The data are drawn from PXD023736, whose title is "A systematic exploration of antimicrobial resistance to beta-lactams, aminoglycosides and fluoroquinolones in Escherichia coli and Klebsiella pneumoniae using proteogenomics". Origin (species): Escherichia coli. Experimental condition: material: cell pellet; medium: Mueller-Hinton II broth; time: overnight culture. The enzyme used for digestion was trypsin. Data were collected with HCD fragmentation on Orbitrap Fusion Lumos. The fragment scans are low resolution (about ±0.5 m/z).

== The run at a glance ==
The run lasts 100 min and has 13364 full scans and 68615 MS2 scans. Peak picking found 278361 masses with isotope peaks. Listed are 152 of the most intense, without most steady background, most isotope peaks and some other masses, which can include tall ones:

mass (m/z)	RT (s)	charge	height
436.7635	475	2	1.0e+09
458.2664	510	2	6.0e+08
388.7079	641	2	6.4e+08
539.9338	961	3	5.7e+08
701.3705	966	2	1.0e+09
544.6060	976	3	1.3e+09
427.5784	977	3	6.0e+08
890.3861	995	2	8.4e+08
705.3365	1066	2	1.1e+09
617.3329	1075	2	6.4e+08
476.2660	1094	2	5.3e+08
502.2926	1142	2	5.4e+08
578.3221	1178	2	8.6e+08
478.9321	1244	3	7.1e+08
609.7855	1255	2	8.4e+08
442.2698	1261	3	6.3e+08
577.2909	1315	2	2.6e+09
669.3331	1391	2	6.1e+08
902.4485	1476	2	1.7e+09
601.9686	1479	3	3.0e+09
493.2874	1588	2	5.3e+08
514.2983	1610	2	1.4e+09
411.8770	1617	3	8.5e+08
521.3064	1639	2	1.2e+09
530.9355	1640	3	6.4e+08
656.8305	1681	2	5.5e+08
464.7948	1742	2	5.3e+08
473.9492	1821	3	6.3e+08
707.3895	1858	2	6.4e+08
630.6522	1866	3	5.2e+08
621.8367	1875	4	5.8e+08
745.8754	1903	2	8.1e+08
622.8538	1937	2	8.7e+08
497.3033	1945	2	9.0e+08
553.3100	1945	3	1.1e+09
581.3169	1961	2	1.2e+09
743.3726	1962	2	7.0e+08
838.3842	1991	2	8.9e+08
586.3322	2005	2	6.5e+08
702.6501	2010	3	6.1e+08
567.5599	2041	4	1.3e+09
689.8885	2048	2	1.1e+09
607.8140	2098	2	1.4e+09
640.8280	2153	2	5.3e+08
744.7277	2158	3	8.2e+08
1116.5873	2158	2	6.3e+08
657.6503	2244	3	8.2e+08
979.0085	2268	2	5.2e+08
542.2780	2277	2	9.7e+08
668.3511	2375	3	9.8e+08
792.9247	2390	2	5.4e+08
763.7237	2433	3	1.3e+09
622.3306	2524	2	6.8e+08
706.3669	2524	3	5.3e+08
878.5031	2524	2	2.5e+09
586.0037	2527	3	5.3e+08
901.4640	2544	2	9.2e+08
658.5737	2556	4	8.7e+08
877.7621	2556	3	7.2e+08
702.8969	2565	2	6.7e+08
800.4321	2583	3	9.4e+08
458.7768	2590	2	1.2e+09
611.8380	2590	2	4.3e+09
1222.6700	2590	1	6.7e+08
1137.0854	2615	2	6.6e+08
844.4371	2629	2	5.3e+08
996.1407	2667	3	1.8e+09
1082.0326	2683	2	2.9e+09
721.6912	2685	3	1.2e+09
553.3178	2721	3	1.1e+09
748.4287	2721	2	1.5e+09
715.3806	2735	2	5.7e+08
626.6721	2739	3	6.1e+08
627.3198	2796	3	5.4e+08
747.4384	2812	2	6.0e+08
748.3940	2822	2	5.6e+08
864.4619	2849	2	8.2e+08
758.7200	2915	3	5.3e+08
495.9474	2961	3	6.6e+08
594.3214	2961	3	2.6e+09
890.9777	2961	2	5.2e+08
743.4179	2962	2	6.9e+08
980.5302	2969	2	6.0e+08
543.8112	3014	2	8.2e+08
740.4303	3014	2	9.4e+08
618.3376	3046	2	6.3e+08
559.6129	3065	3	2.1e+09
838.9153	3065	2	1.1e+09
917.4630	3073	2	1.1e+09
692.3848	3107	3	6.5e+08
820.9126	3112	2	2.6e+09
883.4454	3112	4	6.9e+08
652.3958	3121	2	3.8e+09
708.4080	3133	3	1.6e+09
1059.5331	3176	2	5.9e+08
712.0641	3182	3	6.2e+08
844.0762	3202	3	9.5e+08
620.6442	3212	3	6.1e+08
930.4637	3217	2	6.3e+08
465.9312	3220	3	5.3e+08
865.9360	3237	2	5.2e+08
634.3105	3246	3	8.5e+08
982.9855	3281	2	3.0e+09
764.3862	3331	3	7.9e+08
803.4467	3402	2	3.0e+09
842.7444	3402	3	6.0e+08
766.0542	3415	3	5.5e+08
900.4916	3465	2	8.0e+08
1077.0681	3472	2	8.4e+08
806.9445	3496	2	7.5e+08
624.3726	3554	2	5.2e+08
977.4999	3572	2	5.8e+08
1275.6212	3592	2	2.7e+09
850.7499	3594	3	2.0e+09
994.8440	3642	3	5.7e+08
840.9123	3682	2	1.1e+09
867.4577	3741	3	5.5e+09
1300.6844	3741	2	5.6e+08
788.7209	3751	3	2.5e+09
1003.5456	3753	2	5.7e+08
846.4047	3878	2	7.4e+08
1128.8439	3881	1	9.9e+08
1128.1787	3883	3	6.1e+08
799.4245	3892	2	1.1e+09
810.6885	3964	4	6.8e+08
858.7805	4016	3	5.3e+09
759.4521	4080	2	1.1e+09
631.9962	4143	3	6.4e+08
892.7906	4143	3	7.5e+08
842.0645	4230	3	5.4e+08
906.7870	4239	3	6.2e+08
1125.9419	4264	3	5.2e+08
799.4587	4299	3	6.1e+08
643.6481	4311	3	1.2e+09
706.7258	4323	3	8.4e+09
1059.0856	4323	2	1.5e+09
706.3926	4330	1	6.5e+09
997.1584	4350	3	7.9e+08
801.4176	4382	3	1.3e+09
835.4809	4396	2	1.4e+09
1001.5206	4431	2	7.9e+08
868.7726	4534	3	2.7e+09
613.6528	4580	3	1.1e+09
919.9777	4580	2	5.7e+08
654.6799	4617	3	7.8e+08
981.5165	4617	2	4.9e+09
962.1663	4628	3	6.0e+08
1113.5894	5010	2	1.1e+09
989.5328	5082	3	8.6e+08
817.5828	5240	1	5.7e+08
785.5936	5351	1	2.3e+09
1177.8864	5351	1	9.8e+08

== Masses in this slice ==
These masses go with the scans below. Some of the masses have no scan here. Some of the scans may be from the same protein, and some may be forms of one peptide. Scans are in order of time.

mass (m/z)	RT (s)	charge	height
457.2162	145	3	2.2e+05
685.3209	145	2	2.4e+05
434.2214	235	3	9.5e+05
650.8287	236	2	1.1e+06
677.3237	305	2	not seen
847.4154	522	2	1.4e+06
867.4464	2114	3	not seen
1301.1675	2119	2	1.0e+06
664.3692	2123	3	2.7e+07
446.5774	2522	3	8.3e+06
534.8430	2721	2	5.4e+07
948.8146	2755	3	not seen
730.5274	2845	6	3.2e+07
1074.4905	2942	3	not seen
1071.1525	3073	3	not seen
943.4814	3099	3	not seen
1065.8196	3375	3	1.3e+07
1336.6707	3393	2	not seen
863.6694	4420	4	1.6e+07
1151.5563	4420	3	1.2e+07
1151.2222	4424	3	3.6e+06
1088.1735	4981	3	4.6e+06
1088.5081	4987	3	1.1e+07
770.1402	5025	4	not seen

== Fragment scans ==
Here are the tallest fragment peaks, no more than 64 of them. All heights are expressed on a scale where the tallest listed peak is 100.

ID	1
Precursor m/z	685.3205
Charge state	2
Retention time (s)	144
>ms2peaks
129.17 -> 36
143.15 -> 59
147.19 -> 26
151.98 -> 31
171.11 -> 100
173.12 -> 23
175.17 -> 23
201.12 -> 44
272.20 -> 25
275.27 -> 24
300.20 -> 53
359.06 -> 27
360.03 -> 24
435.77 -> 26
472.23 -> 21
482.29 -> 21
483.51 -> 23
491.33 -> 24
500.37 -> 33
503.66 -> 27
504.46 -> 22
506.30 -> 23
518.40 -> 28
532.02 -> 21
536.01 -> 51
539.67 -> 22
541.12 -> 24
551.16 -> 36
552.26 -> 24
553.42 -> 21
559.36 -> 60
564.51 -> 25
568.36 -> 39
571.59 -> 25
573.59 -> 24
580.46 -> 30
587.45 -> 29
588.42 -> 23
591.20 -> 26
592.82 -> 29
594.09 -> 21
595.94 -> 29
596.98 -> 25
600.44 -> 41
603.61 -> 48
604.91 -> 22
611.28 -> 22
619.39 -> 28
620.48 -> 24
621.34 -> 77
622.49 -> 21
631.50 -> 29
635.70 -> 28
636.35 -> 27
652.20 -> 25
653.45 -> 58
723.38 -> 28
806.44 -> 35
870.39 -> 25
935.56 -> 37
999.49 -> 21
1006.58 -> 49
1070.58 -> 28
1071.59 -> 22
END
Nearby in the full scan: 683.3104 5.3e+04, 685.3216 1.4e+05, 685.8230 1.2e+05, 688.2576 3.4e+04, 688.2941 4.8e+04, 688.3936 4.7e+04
Annotation: y1-18 129.17, a2 143.15, y1 147.19, b2 171.11, a3 272.20, y2 275.27, b3 300.20, y7^2+ 435.77, a5 472.23, b5-18 482.29, b5 or y8^2+ 500.37, y9^2+ 536.01, y4 551.16, y10^2+ 600.44, y5 652.20, y6 723.38, y7 870.39, y8 999.49, y9 1070.58, y9 13C 1071.59
Possible peptides:
1) VAEAEM(ox)ATM(ox)EKK - 99%
Source protein: Leucine--tRNA ligase (leuS, Q8XBN8)

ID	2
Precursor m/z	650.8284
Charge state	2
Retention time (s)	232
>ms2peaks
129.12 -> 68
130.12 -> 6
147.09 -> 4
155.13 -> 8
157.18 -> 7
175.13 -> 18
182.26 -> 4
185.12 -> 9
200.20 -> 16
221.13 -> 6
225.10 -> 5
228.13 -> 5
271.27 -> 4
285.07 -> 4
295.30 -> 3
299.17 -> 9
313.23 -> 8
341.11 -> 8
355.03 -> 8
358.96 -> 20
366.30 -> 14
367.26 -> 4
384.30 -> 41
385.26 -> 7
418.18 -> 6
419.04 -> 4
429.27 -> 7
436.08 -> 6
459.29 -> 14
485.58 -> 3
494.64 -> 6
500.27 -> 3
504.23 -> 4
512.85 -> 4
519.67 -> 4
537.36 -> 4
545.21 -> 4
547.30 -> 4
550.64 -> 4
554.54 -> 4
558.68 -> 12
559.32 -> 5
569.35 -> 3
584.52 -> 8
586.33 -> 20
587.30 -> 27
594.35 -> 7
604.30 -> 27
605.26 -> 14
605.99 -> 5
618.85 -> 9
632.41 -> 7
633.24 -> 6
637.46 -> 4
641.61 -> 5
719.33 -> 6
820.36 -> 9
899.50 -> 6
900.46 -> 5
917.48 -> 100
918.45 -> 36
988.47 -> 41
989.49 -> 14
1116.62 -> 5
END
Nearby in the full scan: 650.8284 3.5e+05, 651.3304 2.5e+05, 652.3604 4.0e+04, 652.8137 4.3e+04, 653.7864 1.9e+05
Annotation: y1 175.13, b2 185.12, b3-18 295.30, b3 313.23, b4-18 366.30, b4 384.30, b4 13C 385.26, y3 418.18, y8^2+ 459.29, y4 547.30, y10^2+ 558.68, y5-18 586.33, y5-17 587.30, y11^2+ 594.35, y5 604.30, y5 13C 605.26, y6 719.33, y7 820.36, y8-18 899.50, y8 917.48, y8 13C 918.45, y9 988.47, y9 13C 989.49, y10 1116.62
Possible peptides:
1) LAKAPTDGEQDR - 99%
Source protein: Leucine--tRNA ligase (leuS, Q8XBN8)

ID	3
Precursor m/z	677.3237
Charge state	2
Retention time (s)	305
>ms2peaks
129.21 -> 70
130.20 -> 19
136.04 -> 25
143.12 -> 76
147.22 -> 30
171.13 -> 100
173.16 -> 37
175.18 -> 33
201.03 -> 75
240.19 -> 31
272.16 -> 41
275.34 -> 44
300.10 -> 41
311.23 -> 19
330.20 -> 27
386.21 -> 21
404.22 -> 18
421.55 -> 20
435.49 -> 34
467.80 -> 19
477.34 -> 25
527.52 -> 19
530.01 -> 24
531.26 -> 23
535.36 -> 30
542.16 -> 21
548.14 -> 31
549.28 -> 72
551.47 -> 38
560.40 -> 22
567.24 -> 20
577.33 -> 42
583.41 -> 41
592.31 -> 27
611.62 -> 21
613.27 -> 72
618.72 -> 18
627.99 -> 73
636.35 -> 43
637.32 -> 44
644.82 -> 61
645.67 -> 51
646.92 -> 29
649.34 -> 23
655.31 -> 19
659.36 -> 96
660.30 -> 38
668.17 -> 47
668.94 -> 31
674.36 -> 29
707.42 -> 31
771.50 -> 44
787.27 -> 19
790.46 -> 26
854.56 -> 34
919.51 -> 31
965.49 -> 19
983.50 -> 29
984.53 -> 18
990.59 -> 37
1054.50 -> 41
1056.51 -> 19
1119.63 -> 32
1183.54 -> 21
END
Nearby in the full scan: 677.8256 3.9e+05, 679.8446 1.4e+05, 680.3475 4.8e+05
Relative to scan 1, this peptide measures about 15.99 Da lighter. Recurring here: that scan's b2, b3, y1 and y2. Shifted by that mass: scan 1's y4 to 535.36, y5 to 636.35, y6 to 707.42, y7 to 854.56, y8 to 983.50.
Annotation: a2 143.12, y1 147.22, b2 171.13, a3 272.16, y2 275.34, b3 300.10, y3-18 386.21, y3 404.22, y4 535.36, y10^2+ 592.31, y11^2+ 627.99, y5 636.35, p-18^2+ 668.17, y6 707.42, y7 854.56, y8-18 965.49, y8 983.50, y8 13C 984.53, y9 1054.50, y10 1183.54
Possible peptides:
1) VAEAEM(ox)ATMEKK - 99%
Source protein: Leucine--tRNA ligase (leuS, Q8XBN8)

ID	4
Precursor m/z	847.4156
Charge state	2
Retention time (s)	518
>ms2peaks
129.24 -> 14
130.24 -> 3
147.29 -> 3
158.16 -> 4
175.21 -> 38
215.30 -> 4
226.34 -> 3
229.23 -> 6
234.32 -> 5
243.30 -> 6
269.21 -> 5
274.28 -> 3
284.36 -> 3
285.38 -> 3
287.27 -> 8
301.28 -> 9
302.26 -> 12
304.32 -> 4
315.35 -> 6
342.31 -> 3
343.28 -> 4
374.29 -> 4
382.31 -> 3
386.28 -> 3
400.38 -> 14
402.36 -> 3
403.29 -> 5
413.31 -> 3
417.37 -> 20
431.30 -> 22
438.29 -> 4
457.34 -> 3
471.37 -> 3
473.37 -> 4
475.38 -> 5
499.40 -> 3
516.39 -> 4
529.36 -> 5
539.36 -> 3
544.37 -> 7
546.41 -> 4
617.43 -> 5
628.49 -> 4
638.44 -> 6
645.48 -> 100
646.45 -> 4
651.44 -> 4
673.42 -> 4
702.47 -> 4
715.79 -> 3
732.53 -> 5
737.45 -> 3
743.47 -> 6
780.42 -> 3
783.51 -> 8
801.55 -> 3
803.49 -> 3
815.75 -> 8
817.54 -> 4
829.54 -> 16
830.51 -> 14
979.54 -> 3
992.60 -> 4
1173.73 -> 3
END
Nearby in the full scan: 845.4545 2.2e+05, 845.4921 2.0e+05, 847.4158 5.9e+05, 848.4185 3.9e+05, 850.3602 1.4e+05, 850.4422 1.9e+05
Annotation: y1-18 129.24, y1 147.29, y2 234.32, a3 287.27, b3 315.35, b4 386.28, y4 438.29, b5 457.34, y5 539.36, b7 651.44, y6 702.47, b8 780.42, y7 801.55, b10 992.60
Possible peptides:
1) AKDAAGHELVYTGM(ox)SK - 99%
Source protein: Leucine--tRNA ligase (leuS, Q8XBN8)

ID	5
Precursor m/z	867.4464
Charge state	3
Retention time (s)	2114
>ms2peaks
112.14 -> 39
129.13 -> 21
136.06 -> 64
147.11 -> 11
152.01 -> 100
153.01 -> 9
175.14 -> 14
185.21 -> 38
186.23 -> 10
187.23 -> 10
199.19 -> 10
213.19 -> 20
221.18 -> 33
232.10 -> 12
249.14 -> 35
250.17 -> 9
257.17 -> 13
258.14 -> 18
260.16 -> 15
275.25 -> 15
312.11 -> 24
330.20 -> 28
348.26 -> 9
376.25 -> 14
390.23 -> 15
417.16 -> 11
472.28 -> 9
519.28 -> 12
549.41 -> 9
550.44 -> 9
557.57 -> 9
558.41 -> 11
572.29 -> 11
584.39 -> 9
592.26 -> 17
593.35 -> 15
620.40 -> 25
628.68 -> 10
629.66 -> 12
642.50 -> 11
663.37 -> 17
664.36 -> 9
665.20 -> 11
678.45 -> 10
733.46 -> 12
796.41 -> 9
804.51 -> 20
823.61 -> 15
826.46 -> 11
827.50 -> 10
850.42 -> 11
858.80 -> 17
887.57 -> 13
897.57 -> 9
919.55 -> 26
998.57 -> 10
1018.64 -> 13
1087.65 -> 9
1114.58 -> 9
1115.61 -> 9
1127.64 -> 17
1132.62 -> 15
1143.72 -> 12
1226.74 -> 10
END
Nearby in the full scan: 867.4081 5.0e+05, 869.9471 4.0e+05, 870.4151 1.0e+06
Annotation: y1-18 129.13, imm Y 136.06, y1 147.11, a2 185.21, b2 213.19, y4^2+ 260.16, y2 275.25, a3 348.26, b3 376.25, y3 390.23, y4 519.28, y5 620.40, b13^2+ 678.45, y6 733.46, y7 804.51, y8 919.55, y9 1018.64, b10 1114.58, y10 1132.62
Possible peptides:
1) LVYEHTAKGDVAALNVDALTEDQK - 99%
Source protein: Leucine--tRNA ligase (leuS, Q8XBN8)

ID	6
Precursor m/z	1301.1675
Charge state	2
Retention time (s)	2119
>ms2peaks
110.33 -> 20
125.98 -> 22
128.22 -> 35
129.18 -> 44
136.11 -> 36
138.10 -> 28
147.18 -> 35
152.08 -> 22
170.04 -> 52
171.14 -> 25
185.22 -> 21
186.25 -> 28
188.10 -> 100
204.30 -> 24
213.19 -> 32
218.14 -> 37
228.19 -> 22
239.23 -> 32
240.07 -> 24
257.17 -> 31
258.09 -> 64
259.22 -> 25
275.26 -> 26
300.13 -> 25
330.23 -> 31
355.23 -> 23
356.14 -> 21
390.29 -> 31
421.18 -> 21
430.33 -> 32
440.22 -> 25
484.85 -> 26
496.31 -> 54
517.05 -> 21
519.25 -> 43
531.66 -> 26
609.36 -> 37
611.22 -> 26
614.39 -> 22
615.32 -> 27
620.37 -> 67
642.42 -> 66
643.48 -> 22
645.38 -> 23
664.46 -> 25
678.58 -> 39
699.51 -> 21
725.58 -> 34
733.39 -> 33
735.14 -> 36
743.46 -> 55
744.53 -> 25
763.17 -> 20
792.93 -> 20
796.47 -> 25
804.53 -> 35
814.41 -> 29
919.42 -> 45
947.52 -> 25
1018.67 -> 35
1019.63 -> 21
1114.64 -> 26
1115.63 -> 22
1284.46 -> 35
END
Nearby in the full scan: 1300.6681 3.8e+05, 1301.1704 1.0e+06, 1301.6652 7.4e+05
Annotation: y1-18 129.18, imm Y 136.11, y1 147.18, a2 185.22, b2 213.19, y2-18 257.17, y2 275.26, y3 390.29, y4 519.25, a5 614.39, y5 620.37, b5 642.42, b5 13C 643.48, b13^2+ 678.58, y6 733.39, b14^2+ or y14-18^2+ 735.14, b6 743.46, b6 13C 744.53, b7-18 796.47, y7 804.53, b7 814.41, y8 919.42, y9 1018.67, y9 13C 1019.63, b10 1114.64
Possible peptides:
1) LVYEHTAKGDVAALNVDALTEDQK isolated at M+1 - 98%
Source protein: Leucine--tRNA ligase (leuS, Q8XBN8)

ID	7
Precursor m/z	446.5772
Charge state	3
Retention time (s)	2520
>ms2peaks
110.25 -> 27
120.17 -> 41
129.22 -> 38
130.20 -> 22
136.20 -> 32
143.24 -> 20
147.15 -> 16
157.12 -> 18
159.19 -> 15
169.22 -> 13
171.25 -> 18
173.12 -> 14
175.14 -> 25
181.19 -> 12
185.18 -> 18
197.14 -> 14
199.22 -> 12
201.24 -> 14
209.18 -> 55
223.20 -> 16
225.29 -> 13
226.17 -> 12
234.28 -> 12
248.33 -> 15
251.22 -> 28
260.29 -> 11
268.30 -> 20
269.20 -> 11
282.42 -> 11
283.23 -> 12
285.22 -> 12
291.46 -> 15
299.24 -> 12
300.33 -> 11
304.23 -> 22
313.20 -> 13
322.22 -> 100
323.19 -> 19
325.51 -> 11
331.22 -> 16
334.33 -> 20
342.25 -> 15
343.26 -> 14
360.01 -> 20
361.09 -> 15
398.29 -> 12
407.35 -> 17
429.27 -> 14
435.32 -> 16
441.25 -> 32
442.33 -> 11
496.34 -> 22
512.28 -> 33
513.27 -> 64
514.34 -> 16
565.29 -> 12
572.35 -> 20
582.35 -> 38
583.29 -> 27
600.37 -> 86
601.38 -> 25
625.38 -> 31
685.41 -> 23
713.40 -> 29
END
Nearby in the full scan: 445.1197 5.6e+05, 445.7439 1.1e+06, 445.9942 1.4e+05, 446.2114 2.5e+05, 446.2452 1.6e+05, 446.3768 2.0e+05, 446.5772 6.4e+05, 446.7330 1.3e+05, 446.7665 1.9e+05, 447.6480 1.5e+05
Annotation: imm H 110.25, b2^2+ 143.24, y2-18 173.12, b2 285.22, y3 304.23, y6^2+ 313.20, b3 398.29, y4 441.25, y4 13C 442.33, b4-17 496.34, y5 512.28, b4 513.27, b4 13C 514.34, a5 572.35, b5-18 582.35, b5 600.37, b5 13C 601.38, y6 625.38, b6 713.40
Possible peptides:
1) QRLDSLLAHLGD - 99%
Source protein: UPF0502 protein YceH (yceH, P29217)

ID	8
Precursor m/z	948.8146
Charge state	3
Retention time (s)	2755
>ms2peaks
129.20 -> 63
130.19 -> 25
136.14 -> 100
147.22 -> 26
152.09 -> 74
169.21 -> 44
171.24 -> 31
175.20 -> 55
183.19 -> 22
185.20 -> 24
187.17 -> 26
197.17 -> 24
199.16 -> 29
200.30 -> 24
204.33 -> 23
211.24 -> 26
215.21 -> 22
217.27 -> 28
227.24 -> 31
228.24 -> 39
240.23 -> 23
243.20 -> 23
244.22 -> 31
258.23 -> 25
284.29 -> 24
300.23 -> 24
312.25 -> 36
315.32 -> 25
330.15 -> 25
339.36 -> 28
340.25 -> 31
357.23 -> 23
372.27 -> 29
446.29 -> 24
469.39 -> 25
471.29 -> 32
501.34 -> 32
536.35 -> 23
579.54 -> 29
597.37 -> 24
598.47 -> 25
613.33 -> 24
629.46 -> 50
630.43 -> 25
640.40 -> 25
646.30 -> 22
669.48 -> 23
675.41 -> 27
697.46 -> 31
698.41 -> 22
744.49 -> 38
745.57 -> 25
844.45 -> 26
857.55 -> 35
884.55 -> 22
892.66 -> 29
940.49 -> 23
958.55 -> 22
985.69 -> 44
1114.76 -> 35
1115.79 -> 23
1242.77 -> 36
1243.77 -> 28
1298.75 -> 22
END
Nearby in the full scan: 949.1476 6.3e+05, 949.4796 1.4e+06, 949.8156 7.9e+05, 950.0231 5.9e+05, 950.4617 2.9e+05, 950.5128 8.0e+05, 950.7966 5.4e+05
Annotation: y2^2+ 152.09, y1 175.20, b2-17 199.16, y4^2+ 258.23, y5^2+ 315.32, b3 372.27, b4 501.34, b9^2+ 536.35, b5 598.47, y5 629.46, y5 13C 630.43, a6 669.48, b6 697.46, y6 744.49, b7 844.45, y7 857.55, b8-18 940.49, b8 958.55, y8 985.69, y9 1114.76, y9 13C 1115.79, y10 1242.77, y10 13C 1243.77
Possible peptides:
1) TNREPVM(ox)NLSESEVQEQLDNLVKR - 99%
Source protein: UPF0502 protein YceH (yceH, P29217)

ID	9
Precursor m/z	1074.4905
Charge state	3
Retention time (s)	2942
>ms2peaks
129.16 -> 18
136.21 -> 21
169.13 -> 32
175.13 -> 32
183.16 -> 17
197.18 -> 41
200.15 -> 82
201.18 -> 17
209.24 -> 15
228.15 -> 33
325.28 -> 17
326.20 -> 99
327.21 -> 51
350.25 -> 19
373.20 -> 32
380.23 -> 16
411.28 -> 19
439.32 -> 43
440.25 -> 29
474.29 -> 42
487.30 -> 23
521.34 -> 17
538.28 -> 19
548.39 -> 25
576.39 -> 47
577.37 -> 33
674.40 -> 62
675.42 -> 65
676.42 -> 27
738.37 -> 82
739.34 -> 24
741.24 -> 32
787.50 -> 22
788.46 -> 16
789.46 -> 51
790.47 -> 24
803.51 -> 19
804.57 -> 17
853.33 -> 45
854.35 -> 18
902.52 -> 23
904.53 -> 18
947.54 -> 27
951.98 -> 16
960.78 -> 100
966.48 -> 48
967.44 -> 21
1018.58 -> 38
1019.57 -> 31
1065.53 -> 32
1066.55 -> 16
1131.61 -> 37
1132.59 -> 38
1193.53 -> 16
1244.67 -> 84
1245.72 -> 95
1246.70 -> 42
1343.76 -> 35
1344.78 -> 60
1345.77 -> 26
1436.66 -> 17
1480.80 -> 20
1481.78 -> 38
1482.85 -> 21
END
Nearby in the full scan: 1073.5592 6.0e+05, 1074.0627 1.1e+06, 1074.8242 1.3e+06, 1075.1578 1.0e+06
Annotation: y1 175.13, b8^2+ 474.29, b5 487.30, y3 521.34, y5 738.37, y5 13C 739.34, b7 787.50, y6 853.33, y6 13C 854.35, b8 947.54, y7 966.48, y7 13C 967.44, y8 1065.53, y8 13C 1066.55, y9 1193.53, y11 1436.66
Possible peptides:
1) KTSAVNWC(cam)PNDQTVLANEQVIDGC(cam)C(cam)WR - 90%
Source protein: Leucine--tRNA ligase (leuS, Q8XBN8)

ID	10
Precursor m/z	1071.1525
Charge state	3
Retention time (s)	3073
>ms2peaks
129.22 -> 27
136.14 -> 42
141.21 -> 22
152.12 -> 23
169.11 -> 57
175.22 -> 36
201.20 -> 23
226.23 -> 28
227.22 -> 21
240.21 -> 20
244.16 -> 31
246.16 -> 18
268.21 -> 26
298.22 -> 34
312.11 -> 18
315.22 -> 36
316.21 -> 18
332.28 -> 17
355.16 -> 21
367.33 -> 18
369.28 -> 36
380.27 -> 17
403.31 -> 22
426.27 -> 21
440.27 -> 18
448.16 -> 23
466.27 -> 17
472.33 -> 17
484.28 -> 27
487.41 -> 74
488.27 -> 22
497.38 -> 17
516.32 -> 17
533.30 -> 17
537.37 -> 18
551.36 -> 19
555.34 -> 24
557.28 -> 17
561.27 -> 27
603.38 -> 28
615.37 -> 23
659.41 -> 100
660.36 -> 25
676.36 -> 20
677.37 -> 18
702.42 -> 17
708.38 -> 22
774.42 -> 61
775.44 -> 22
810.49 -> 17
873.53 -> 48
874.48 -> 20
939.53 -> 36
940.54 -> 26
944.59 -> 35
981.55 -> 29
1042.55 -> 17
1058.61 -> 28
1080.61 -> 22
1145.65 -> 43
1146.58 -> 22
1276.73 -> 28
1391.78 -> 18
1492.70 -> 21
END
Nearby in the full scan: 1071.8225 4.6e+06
Annotation: imm Y 136.14, y1 175.22, y4^2+ 244.16, y2 246.16, b3 448.16, y4 487.41, y4 13C 488.27, a4 533.30, b4 561.27, y6 659.41, y6 13C 660.36, b5 708.38, y7 774.42, y8 873.53, y8 13C 874.48, y9 944.59, b8 981.55, y10 1058.61, b9 1080.61, y11 1145.65, y11 13C 1146.58, y12 1276.73, y13 1391.78, y14 1492.70
Possible peptides:
1) YM(ox)HLFSGEVEDQPAVTDMSNAVDGDLQAR - 99%
Source protein: UPF0502 protein YceH (yceH, P29217)

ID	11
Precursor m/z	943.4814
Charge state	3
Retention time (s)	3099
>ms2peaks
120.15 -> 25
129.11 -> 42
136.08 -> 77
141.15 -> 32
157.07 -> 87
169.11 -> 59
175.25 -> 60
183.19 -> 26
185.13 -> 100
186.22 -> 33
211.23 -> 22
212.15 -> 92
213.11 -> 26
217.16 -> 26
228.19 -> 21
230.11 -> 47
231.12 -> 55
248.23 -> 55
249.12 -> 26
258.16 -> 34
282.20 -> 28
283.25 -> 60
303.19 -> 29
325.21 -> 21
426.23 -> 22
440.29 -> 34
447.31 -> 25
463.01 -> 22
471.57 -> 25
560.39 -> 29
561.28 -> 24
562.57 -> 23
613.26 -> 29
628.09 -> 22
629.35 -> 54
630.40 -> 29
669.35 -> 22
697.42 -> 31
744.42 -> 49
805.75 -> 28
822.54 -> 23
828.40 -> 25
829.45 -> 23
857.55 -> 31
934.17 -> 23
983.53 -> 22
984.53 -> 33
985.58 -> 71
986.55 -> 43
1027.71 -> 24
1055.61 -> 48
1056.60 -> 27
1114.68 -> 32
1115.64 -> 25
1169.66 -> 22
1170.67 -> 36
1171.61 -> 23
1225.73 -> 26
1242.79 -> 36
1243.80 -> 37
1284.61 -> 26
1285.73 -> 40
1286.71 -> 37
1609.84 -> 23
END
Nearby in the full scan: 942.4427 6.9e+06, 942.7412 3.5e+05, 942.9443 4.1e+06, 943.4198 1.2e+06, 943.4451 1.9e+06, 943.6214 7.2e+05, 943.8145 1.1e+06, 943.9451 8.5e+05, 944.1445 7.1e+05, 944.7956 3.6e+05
Against scan 8, this peptide measures about 16.00 Da lighter. The peaks in common include that scan's y1, y4^2+, y5, y6, y7, y8, y9 and y10. Shifted by that mass: that scan's b7 to 828.40.
Annotation: y1-18 157.07, y1 175.25, y4^2+ 258.16, y2 303.19, y5 629.35, y5 13C 630.40, a6 669.35, b6 697.42, y6 744.42, b7 828.40, y7 857.55, y8 985.58, b9 1055.61, b9 13C 1056.60, y9 1114.68, y9 13C 1115.64, y10-17 1225.73, y10 1242.79
Possible peptides:
1) TNREPVMNLSESEVQEQLDNLVKR - 99%
Source protein: UPF0502 protein YceH (yceH, P29217)

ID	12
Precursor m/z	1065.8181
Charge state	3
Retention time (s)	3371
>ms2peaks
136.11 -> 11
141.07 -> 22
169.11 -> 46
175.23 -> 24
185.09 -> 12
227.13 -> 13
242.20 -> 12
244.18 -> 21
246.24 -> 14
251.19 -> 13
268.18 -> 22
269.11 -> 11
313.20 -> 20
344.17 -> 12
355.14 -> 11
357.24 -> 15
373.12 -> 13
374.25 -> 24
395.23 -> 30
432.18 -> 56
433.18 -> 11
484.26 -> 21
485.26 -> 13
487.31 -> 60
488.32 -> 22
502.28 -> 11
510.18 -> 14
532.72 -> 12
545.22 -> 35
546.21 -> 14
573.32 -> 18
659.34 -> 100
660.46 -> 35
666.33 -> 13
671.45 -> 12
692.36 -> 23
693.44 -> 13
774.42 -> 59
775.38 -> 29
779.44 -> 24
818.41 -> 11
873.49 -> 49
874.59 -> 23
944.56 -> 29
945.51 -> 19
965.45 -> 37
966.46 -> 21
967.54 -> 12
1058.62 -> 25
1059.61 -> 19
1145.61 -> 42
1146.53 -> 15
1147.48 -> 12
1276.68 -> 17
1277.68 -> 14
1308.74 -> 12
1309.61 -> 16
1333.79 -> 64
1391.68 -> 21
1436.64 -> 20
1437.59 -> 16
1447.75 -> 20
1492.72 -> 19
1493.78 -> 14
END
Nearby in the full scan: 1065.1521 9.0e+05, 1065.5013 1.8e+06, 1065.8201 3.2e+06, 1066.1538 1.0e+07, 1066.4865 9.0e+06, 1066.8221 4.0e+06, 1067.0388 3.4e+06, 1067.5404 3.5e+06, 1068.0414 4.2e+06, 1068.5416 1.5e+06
Compared with scan 10, the neutral mass is about 16.00 Da lighter. The peaks in common include that scan's y7, y8, y9, y10, y11, y12, y13 and y14. Moved by the same mass: that scan's b3 to 432.18, b4 to 545.22, b5 to 692.36, b8 to 965.45.
Annotation: imm Y 136.11, y1 175.23, y4^2+ 244.18, y2 246.24, y3-17 357.24, y3 374.25, b3 432.18, b3 13C 433.18, y4 487.31, y4 13C 488.32, b9^2+ 532.72, b4 545.22, b4 13C 546.21, y11^2+ 573.32, y6 659.34, y6 13C 660.46, b5 692.36, b5 13C 693.44, y7 774.42, y7 13C 775.38, b6 779.44, b7-18 818.41, y8 873.49, y8 13C 874.59, y9 944.56, y9 13C 945.51, b8 965.45, b8 13C 966.46, y10 1058.62, y10 13C 1059.61, y11 1145.61, y11 13C 1146.53, y12 1276.68, y12 13C 1277.68, b11 1308.74, y13 1391.68, b12 1436.64, b12 13C 1437.59, y14 1492.72, y14 13C 1493.78
Possible peptides:
1) YMHLFSGEVEDQPAVTDMSNAVDGDLQAR - 99%
Source protein: UPF0502 protein YceH (yceH, P29217)

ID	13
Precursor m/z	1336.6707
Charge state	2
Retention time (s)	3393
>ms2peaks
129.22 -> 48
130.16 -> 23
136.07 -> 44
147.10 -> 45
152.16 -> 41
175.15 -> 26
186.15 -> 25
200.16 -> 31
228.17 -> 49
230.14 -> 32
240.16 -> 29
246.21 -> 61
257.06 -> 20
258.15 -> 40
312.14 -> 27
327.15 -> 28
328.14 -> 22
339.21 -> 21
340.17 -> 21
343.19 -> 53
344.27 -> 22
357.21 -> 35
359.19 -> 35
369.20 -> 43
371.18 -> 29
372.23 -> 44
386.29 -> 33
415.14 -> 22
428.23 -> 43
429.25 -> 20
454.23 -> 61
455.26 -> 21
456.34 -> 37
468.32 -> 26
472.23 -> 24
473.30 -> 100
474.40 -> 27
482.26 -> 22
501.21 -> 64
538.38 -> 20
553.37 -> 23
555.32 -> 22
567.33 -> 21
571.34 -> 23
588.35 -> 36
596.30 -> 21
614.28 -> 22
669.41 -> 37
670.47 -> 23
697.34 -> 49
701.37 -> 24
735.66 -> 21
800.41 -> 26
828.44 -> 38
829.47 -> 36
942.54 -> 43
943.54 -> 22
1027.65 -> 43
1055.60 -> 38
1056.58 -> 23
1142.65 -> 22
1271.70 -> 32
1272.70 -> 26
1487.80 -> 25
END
Against scan 11, the neutral mass is about 156.10 Da lighter. The peaks in common include that scan's b6, b7 and b9. Shifted by that mass: that scan's y2 to 147.10 (y1 here), y5 to 473.30 (y4 here), y6 to 588.35 (y5 here), y7 to 701.37 (y6 here).
Annotation: y1 147.10, y2-18 228.17, y2 246.21, y3 359.19, b3 372.23, y4 473.30, y4 13C 474.40, b4 501.21, y5-17 571.34, y5 588.35, a6 669.41, b6 697.34, y6 701.37, a7 800.41, b7 828.44, b8 942.54, b8 13C 943.54, b9 1055.60, b9 13C 1056.58, b10 1142.65, b11 1271.70, b11 13C 1272.70, b13 1487.80
Possible peptides:
1) TNREPVMNLSESEVQEQLDNLVK - 99%
Source protein: UPF0502 protein YceH (yceH, P29217)

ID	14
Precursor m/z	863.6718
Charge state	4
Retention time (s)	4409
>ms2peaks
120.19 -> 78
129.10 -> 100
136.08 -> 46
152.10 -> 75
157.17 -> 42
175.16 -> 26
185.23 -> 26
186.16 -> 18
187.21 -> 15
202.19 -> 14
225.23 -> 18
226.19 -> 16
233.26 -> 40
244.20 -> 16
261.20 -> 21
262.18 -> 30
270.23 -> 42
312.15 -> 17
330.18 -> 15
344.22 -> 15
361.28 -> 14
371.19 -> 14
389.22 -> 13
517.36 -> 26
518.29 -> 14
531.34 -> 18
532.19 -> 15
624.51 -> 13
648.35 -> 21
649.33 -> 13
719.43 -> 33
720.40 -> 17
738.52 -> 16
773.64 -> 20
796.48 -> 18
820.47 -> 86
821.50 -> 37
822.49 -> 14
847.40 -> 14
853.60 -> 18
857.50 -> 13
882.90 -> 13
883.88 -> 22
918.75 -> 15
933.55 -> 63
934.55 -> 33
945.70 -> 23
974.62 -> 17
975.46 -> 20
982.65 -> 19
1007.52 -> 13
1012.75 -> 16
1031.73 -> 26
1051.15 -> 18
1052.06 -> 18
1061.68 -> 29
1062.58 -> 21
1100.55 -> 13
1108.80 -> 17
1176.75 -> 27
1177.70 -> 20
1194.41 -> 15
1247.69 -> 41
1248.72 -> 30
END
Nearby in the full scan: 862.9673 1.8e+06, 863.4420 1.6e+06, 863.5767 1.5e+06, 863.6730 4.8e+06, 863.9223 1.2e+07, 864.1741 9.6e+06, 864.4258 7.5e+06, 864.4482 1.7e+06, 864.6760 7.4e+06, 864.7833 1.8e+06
Annotation: imm F 120.19, a2 129.10, b2 157.17, y1 175.16, b3 270.23, y3-17 344.22, y3 361.28, y5 517.36, b5 531.34, y12^2+ 624.51, y6 648.35, y7 719.43, y7 13C 720.40, y23^3+ 796.48, y8 820.47, y8 13C 821.50, y16^2+ 847.40, y18^2+ 918.75, y9 933.55, y9 13C 934.55, y29^3+ 1012.75, y10 1061.68, y10 13C 1062.58, y11 1176.75, y11 13C 1177.70, y23^2+ 1194.41, y12 1247.69, y12 13C 1248.72
Possible peptides:
1) GVLFNSGEFNGLDHEAAFN(deam)AIADKLTAMGVGER - 40%
2) GVLFN(deam)SGEFNGLDHEAAFNAIADKLTAMGVGER - 25%
3) GVLFNSGEFN(deam)GLDHEAAFNAIADKLTAMGVGER - 20%
Same sequence; the site is what is uncertain.
Source protein: Leucine--tRNA ligase (leuS, Q8XBN8)

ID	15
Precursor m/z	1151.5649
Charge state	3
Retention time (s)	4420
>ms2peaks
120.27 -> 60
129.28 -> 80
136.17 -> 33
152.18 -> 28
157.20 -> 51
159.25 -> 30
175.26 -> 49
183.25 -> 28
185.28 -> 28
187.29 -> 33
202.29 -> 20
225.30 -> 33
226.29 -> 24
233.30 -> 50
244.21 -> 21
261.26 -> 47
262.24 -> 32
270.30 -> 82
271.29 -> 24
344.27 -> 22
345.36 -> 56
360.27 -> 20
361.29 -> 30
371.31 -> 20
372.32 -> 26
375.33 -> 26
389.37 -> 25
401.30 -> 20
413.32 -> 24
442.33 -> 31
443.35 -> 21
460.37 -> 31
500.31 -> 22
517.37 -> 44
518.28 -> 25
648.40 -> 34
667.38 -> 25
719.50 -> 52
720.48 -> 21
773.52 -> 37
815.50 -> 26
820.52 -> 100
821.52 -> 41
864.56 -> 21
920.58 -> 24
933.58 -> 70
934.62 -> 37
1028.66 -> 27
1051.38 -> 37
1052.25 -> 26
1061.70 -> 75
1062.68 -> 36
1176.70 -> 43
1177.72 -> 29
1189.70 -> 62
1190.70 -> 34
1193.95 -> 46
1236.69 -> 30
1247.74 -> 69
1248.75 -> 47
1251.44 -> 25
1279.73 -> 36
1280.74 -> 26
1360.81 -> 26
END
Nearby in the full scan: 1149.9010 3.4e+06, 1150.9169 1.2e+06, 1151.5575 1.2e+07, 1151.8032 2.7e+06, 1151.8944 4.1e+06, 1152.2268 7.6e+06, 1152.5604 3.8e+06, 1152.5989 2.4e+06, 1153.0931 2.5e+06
Annotation: imm F 120.27, a2 129.28, b2 157.20, y1 175.26, b3 270.30, y3-17 344.27, y7^2+ 360.27, y3 361.29, a4 389.37, y4 460.37, y5-17 500.31, y5 517.37, y6 648.40, y7 719.50, y7 13C 720.48, y15^2+ 773.52, y8 820.52, y8 13C 821.52, y9 933.58, y9 13C 934.62, y20^2+ 1051.38, y10 1061.70, y10 13C 1062.68, y11 1176.70, y11 13C 1177.72, y23^2+ 1193.95, b12 1236.69, y12 1247.74, y12 13C 1248.75, y24^2+ or b24-18^2+ 1251.44, y13 1360.81
Possible peptides:
1) GVLFNSGEFN(deam)GLDHEAAFNAIADKLTAMGVGER isolated at M+1 - 45%
2) GVLFNSGEFNGLDHEAAFNAIADKLTAMGVGER isolated at M+2 - 30%
3) GVLFNSGEFNGLDHEAAFN(deam)AIADKLTAMGVGER isolated at M+1 - 10%
4) GVLFN(deam)SGEFNGLDHEAAFNAIADKLTAMGVGER isolated at M+1 - 5%
A deamidated peptide is hard to tell from a heavier isotope of the unmodified one.
Source protein: Leucine--tRNA ligase (leuS, Q8XBN8)

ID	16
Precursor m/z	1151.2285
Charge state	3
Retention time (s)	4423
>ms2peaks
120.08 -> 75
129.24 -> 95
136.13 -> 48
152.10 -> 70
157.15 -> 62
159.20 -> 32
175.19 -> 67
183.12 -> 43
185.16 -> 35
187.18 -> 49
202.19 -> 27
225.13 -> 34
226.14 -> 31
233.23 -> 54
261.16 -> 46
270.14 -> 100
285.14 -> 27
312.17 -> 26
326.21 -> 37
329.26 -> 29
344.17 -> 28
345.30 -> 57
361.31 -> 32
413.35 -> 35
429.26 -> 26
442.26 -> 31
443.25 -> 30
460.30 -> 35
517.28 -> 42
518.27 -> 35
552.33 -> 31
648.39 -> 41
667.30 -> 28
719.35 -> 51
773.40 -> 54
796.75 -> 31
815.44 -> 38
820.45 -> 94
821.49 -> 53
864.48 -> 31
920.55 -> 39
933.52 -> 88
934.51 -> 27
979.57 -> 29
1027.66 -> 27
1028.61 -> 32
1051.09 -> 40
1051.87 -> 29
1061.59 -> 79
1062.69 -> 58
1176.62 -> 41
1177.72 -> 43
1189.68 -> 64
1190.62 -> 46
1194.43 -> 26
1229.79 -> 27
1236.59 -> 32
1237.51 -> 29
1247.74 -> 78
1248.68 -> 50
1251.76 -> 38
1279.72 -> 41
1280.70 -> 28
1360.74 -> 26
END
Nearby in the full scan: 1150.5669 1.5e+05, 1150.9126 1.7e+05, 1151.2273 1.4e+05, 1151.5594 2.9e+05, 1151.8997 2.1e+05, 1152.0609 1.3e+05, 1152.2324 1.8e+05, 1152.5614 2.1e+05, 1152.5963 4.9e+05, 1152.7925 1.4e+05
Annotation: imm F 120.08, b2 157.15, y1 175.19, b3 270.14, y3-17 344.17, y3 361.31, y4 460.30, y5 517.28, y6 648.39, y7 719.35, y15^2+ 773.40, y8 820.45, y8 13C 821.49, y9 933.52, b28^3+ 979.57, y20^2+ 1051.09, y10 1061.59, y10 13C 1062.69, y11 1176.62, b12 1236.59, b12 13C 1237.51, y12 1247.74, y12 13C 1248.68, y13 1360.74
Possible peptides:
1) GVLFNSGEFN(deam)GLDHEAAFNAIADKLTAMGVGER - 45%
2) GVLFN(deam)SGEFNGLDHEAAFNAIADKLTAMGVGER - 25%
3) GVLFNSGEFNGLDHEAAFNAIADKLTAMGVGER isolated at M+1 - 15%
A deamidated peptide is hard to tell from a heavier isotope of the unmodified one.
Source protein: Leucine--tRNA ligase (leuS, Q8XBN8)

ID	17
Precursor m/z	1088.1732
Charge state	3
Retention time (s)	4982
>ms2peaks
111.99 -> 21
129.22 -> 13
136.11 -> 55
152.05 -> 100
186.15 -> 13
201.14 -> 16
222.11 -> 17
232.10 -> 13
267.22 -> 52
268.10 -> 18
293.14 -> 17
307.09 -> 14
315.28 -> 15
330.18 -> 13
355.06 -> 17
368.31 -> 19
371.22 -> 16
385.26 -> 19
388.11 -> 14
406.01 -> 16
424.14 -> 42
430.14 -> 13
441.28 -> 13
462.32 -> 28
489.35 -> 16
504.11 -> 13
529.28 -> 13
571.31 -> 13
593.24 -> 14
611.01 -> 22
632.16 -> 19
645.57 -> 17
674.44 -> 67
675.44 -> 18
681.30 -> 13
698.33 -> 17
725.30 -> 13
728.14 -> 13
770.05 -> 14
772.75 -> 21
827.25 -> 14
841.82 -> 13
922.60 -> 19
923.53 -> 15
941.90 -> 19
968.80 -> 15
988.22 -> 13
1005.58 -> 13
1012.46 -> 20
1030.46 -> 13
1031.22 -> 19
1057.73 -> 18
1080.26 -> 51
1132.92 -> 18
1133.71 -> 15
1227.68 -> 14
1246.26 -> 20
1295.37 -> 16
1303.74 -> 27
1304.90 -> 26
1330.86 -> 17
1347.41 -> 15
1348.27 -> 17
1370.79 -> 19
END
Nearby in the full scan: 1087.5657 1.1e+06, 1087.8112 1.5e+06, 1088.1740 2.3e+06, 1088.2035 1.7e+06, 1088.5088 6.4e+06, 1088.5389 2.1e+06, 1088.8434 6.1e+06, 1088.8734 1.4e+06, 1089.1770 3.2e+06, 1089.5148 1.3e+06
Annotation: imm Y 136.11, a2 267.22, b3 424.14, b4 571.31, y6 674.44, y6 13C 675.44, y16^2+ 922.60, y18^2+ 1030.46, y19^2+ 1080.26, b22^2+ 1295.37
Possible peptides:
1) MYEFSDMAEVESTLEQLANREDGPFVVR - 60%
2) anything else - 40%
Source protein: UPF0502 protein YceH (yceH, P29217), if the peptide is right

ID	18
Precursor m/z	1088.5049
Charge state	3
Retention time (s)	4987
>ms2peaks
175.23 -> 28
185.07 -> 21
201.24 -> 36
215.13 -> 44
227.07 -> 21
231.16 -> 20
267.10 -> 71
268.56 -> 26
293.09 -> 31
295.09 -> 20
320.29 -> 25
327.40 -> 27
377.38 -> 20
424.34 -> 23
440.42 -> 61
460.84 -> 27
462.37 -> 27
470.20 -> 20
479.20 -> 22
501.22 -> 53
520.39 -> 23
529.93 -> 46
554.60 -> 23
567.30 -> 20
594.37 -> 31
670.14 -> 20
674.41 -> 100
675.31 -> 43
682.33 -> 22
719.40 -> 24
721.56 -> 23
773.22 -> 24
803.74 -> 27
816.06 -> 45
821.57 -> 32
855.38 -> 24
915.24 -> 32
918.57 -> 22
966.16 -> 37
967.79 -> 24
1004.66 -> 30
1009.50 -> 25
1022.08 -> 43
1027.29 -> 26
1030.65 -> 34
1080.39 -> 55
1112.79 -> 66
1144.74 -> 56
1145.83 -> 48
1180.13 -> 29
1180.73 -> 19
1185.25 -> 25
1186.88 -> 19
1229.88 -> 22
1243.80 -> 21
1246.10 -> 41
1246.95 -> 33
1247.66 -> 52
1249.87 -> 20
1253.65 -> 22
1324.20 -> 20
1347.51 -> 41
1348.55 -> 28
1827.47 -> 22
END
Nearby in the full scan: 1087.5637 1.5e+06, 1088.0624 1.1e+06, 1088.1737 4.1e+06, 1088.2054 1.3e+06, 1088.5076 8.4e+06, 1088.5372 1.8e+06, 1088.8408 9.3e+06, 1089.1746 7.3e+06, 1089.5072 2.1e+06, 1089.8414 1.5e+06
Annotation: y1 175.23, a2 267.10, b2 295.09, b3 424.34, y4 520.39, y6 674.41, y6 13C 675.31, b6 773.22, y14^2+ 816.06, y8 918.57, y19^2+ 1080.39, y21^2+ 1180.73, y22^2+ 1246.10, b23^2+ 1324.20, y24^2+ 1347.51
Possible peptides:
1) MYEFSDMAEVESTLEQLAN(deam)REDGPFVVR - 60%
2) MYEFSDMAEVESTLEQ(deam)LANREDGPFVVR - 20%
3) MYEFSDMAEVESTLEQLANREDGPFVVR isolated at M+1 - 10%
Source protein: UPF0502 protein YceH (yceH, P29217)

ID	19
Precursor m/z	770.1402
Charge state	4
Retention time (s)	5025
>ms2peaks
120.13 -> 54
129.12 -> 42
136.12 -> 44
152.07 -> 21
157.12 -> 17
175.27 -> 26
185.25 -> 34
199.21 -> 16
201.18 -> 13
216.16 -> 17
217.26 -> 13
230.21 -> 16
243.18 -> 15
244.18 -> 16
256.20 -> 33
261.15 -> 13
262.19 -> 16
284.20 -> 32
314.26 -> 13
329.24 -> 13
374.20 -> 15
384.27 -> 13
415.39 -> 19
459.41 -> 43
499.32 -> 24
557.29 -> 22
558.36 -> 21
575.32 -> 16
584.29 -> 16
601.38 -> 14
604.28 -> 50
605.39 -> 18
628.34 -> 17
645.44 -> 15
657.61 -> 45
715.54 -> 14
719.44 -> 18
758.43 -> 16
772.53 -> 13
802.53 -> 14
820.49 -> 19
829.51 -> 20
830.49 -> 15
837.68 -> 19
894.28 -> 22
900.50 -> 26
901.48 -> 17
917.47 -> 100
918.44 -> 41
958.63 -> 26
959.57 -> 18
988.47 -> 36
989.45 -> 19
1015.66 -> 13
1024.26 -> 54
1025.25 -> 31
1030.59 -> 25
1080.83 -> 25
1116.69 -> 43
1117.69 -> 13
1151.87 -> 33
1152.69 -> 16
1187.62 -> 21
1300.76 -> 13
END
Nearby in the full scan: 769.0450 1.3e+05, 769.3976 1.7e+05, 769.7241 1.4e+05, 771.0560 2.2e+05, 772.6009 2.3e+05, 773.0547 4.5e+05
Compared with scan 2, this peptide measures about 1776.89 Da heavier. The peaks in common include that scan's y1, y5, y6, y7, y8, y8^2+ and y9.
Annotation: imm F 120.13, y1-18 157.12, y1 175.27, b2 230.21, y8^2+ 459.41, b5-17 575.32, y5 604.28, y5 13C 605.39, b6-18 645.44, y6 719.44, b7-18 758.43, y7 820.49, b8-18 or y23^3+ 829.51, y15^2+ 837.68, y16^2+ 894.28, b9-18 or y8-17 900.50, y8 917.47, y17^2+ 958.63, y9 988.47, y9 13C 989.45, y18^2+ 1024.26, y19^2+ 1080.83, y21^2+ 1151.87, y11 1187.62, y12 1300.76
Possible peptides:
1) QTFNTAIAAIMELMNKLAKAPTDGEQDR - 99%
Source protein: Leucine--tRNA ligase (leuS, Q8XBN8)

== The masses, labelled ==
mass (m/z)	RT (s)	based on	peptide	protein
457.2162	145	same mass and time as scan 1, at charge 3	VAEAEM(ox)ATM(ox)EKK	leuS
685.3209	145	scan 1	VAEAEM(ox)ATM(ox)EKK	leuS
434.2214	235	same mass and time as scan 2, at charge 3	LAKAPTDGEQDR	leuS
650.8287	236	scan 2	LAKAPTDGEQDR	leuS
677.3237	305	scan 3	VAEAEM(ox)ATMEKK	leuS
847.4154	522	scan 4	AKDAAGHELVYTGM(ox)SK	leuS
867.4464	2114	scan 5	LVYEHTAKGDVAALNVDALTEDQK	leuS
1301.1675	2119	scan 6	LVYEHTAKGDVAALNVDALTEDQK isolated at M+1	leuS
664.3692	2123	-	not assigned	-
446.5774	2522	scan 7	QRLDSLLAHLGD	yceH
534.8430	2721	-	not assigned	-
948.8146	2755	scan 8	TNREPVM(ox)NLSESEVQEQLDNLVKR	yceH
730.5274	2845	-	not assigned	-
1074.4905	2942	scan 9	KTSAVNWC(cam)PNDQTVLANEQVIDGC(cam)C(cam)WR	leuS
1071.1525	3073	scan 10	YM(ox)HLFSGEVEDQPAVTDMSNAVDGDLQAR	yceH
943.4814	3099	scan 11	TNREPVMNLSESEVQEQLDNLVKR	yceH
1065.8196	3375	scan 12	YMHLFSGEVEDQPAVTDMSNAVDGDLQAR	yceH
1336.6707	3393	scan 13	TNREPVMNLSESEVQEQLDNLVK	yceH
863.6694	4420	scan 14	GVLFNSGEFNGLDHEAAFN(deam)AIADKLTAMGVGER (site uncertain)	leuS
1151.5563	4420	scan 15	GVLFNSGEFN(deam)GLDHEAAFNAIADKLTAMGVGER isolated at M+1 (uncertain)	leuS
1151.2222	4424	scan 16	GVLFNSGEFN(deam)GLDHEAAFNAIADKLTAMGVGER (uncertain)	leuS
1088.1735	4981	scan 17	MYEFSDMAEVESTLEQLANREDGPFVVR (uncertain)	yceH, if the peptide is right
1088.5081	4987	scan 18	MYEFSDMAEVESTLEQLAN(deam)REDGPFVVR (modification uncertain)	yceH
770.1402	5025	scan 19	QTFNTAIAAIMELMNKLAKAPTDGEQDR	leuS

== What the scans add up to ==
- Scans 1, 2, 3, 4, 5, 6, 9, 14, 15, 16 and 19: 7 peptides of Leucine--tRNA ligase (leuS, Q8XBN8). These scans cover residues 152-178, 290-301, 379-411, 604-619, 676-699 and 720-747 of its 860 residues.
- Scans 7, 8, 10, 11, 12, 13 and 18: 5 peptides of UPF0502 protein YceH (yceH, P29217). These scans cover residues 42-65, 124-151, 163-191 and 204-215 of its 215 residues. Scan 17 may belong here too.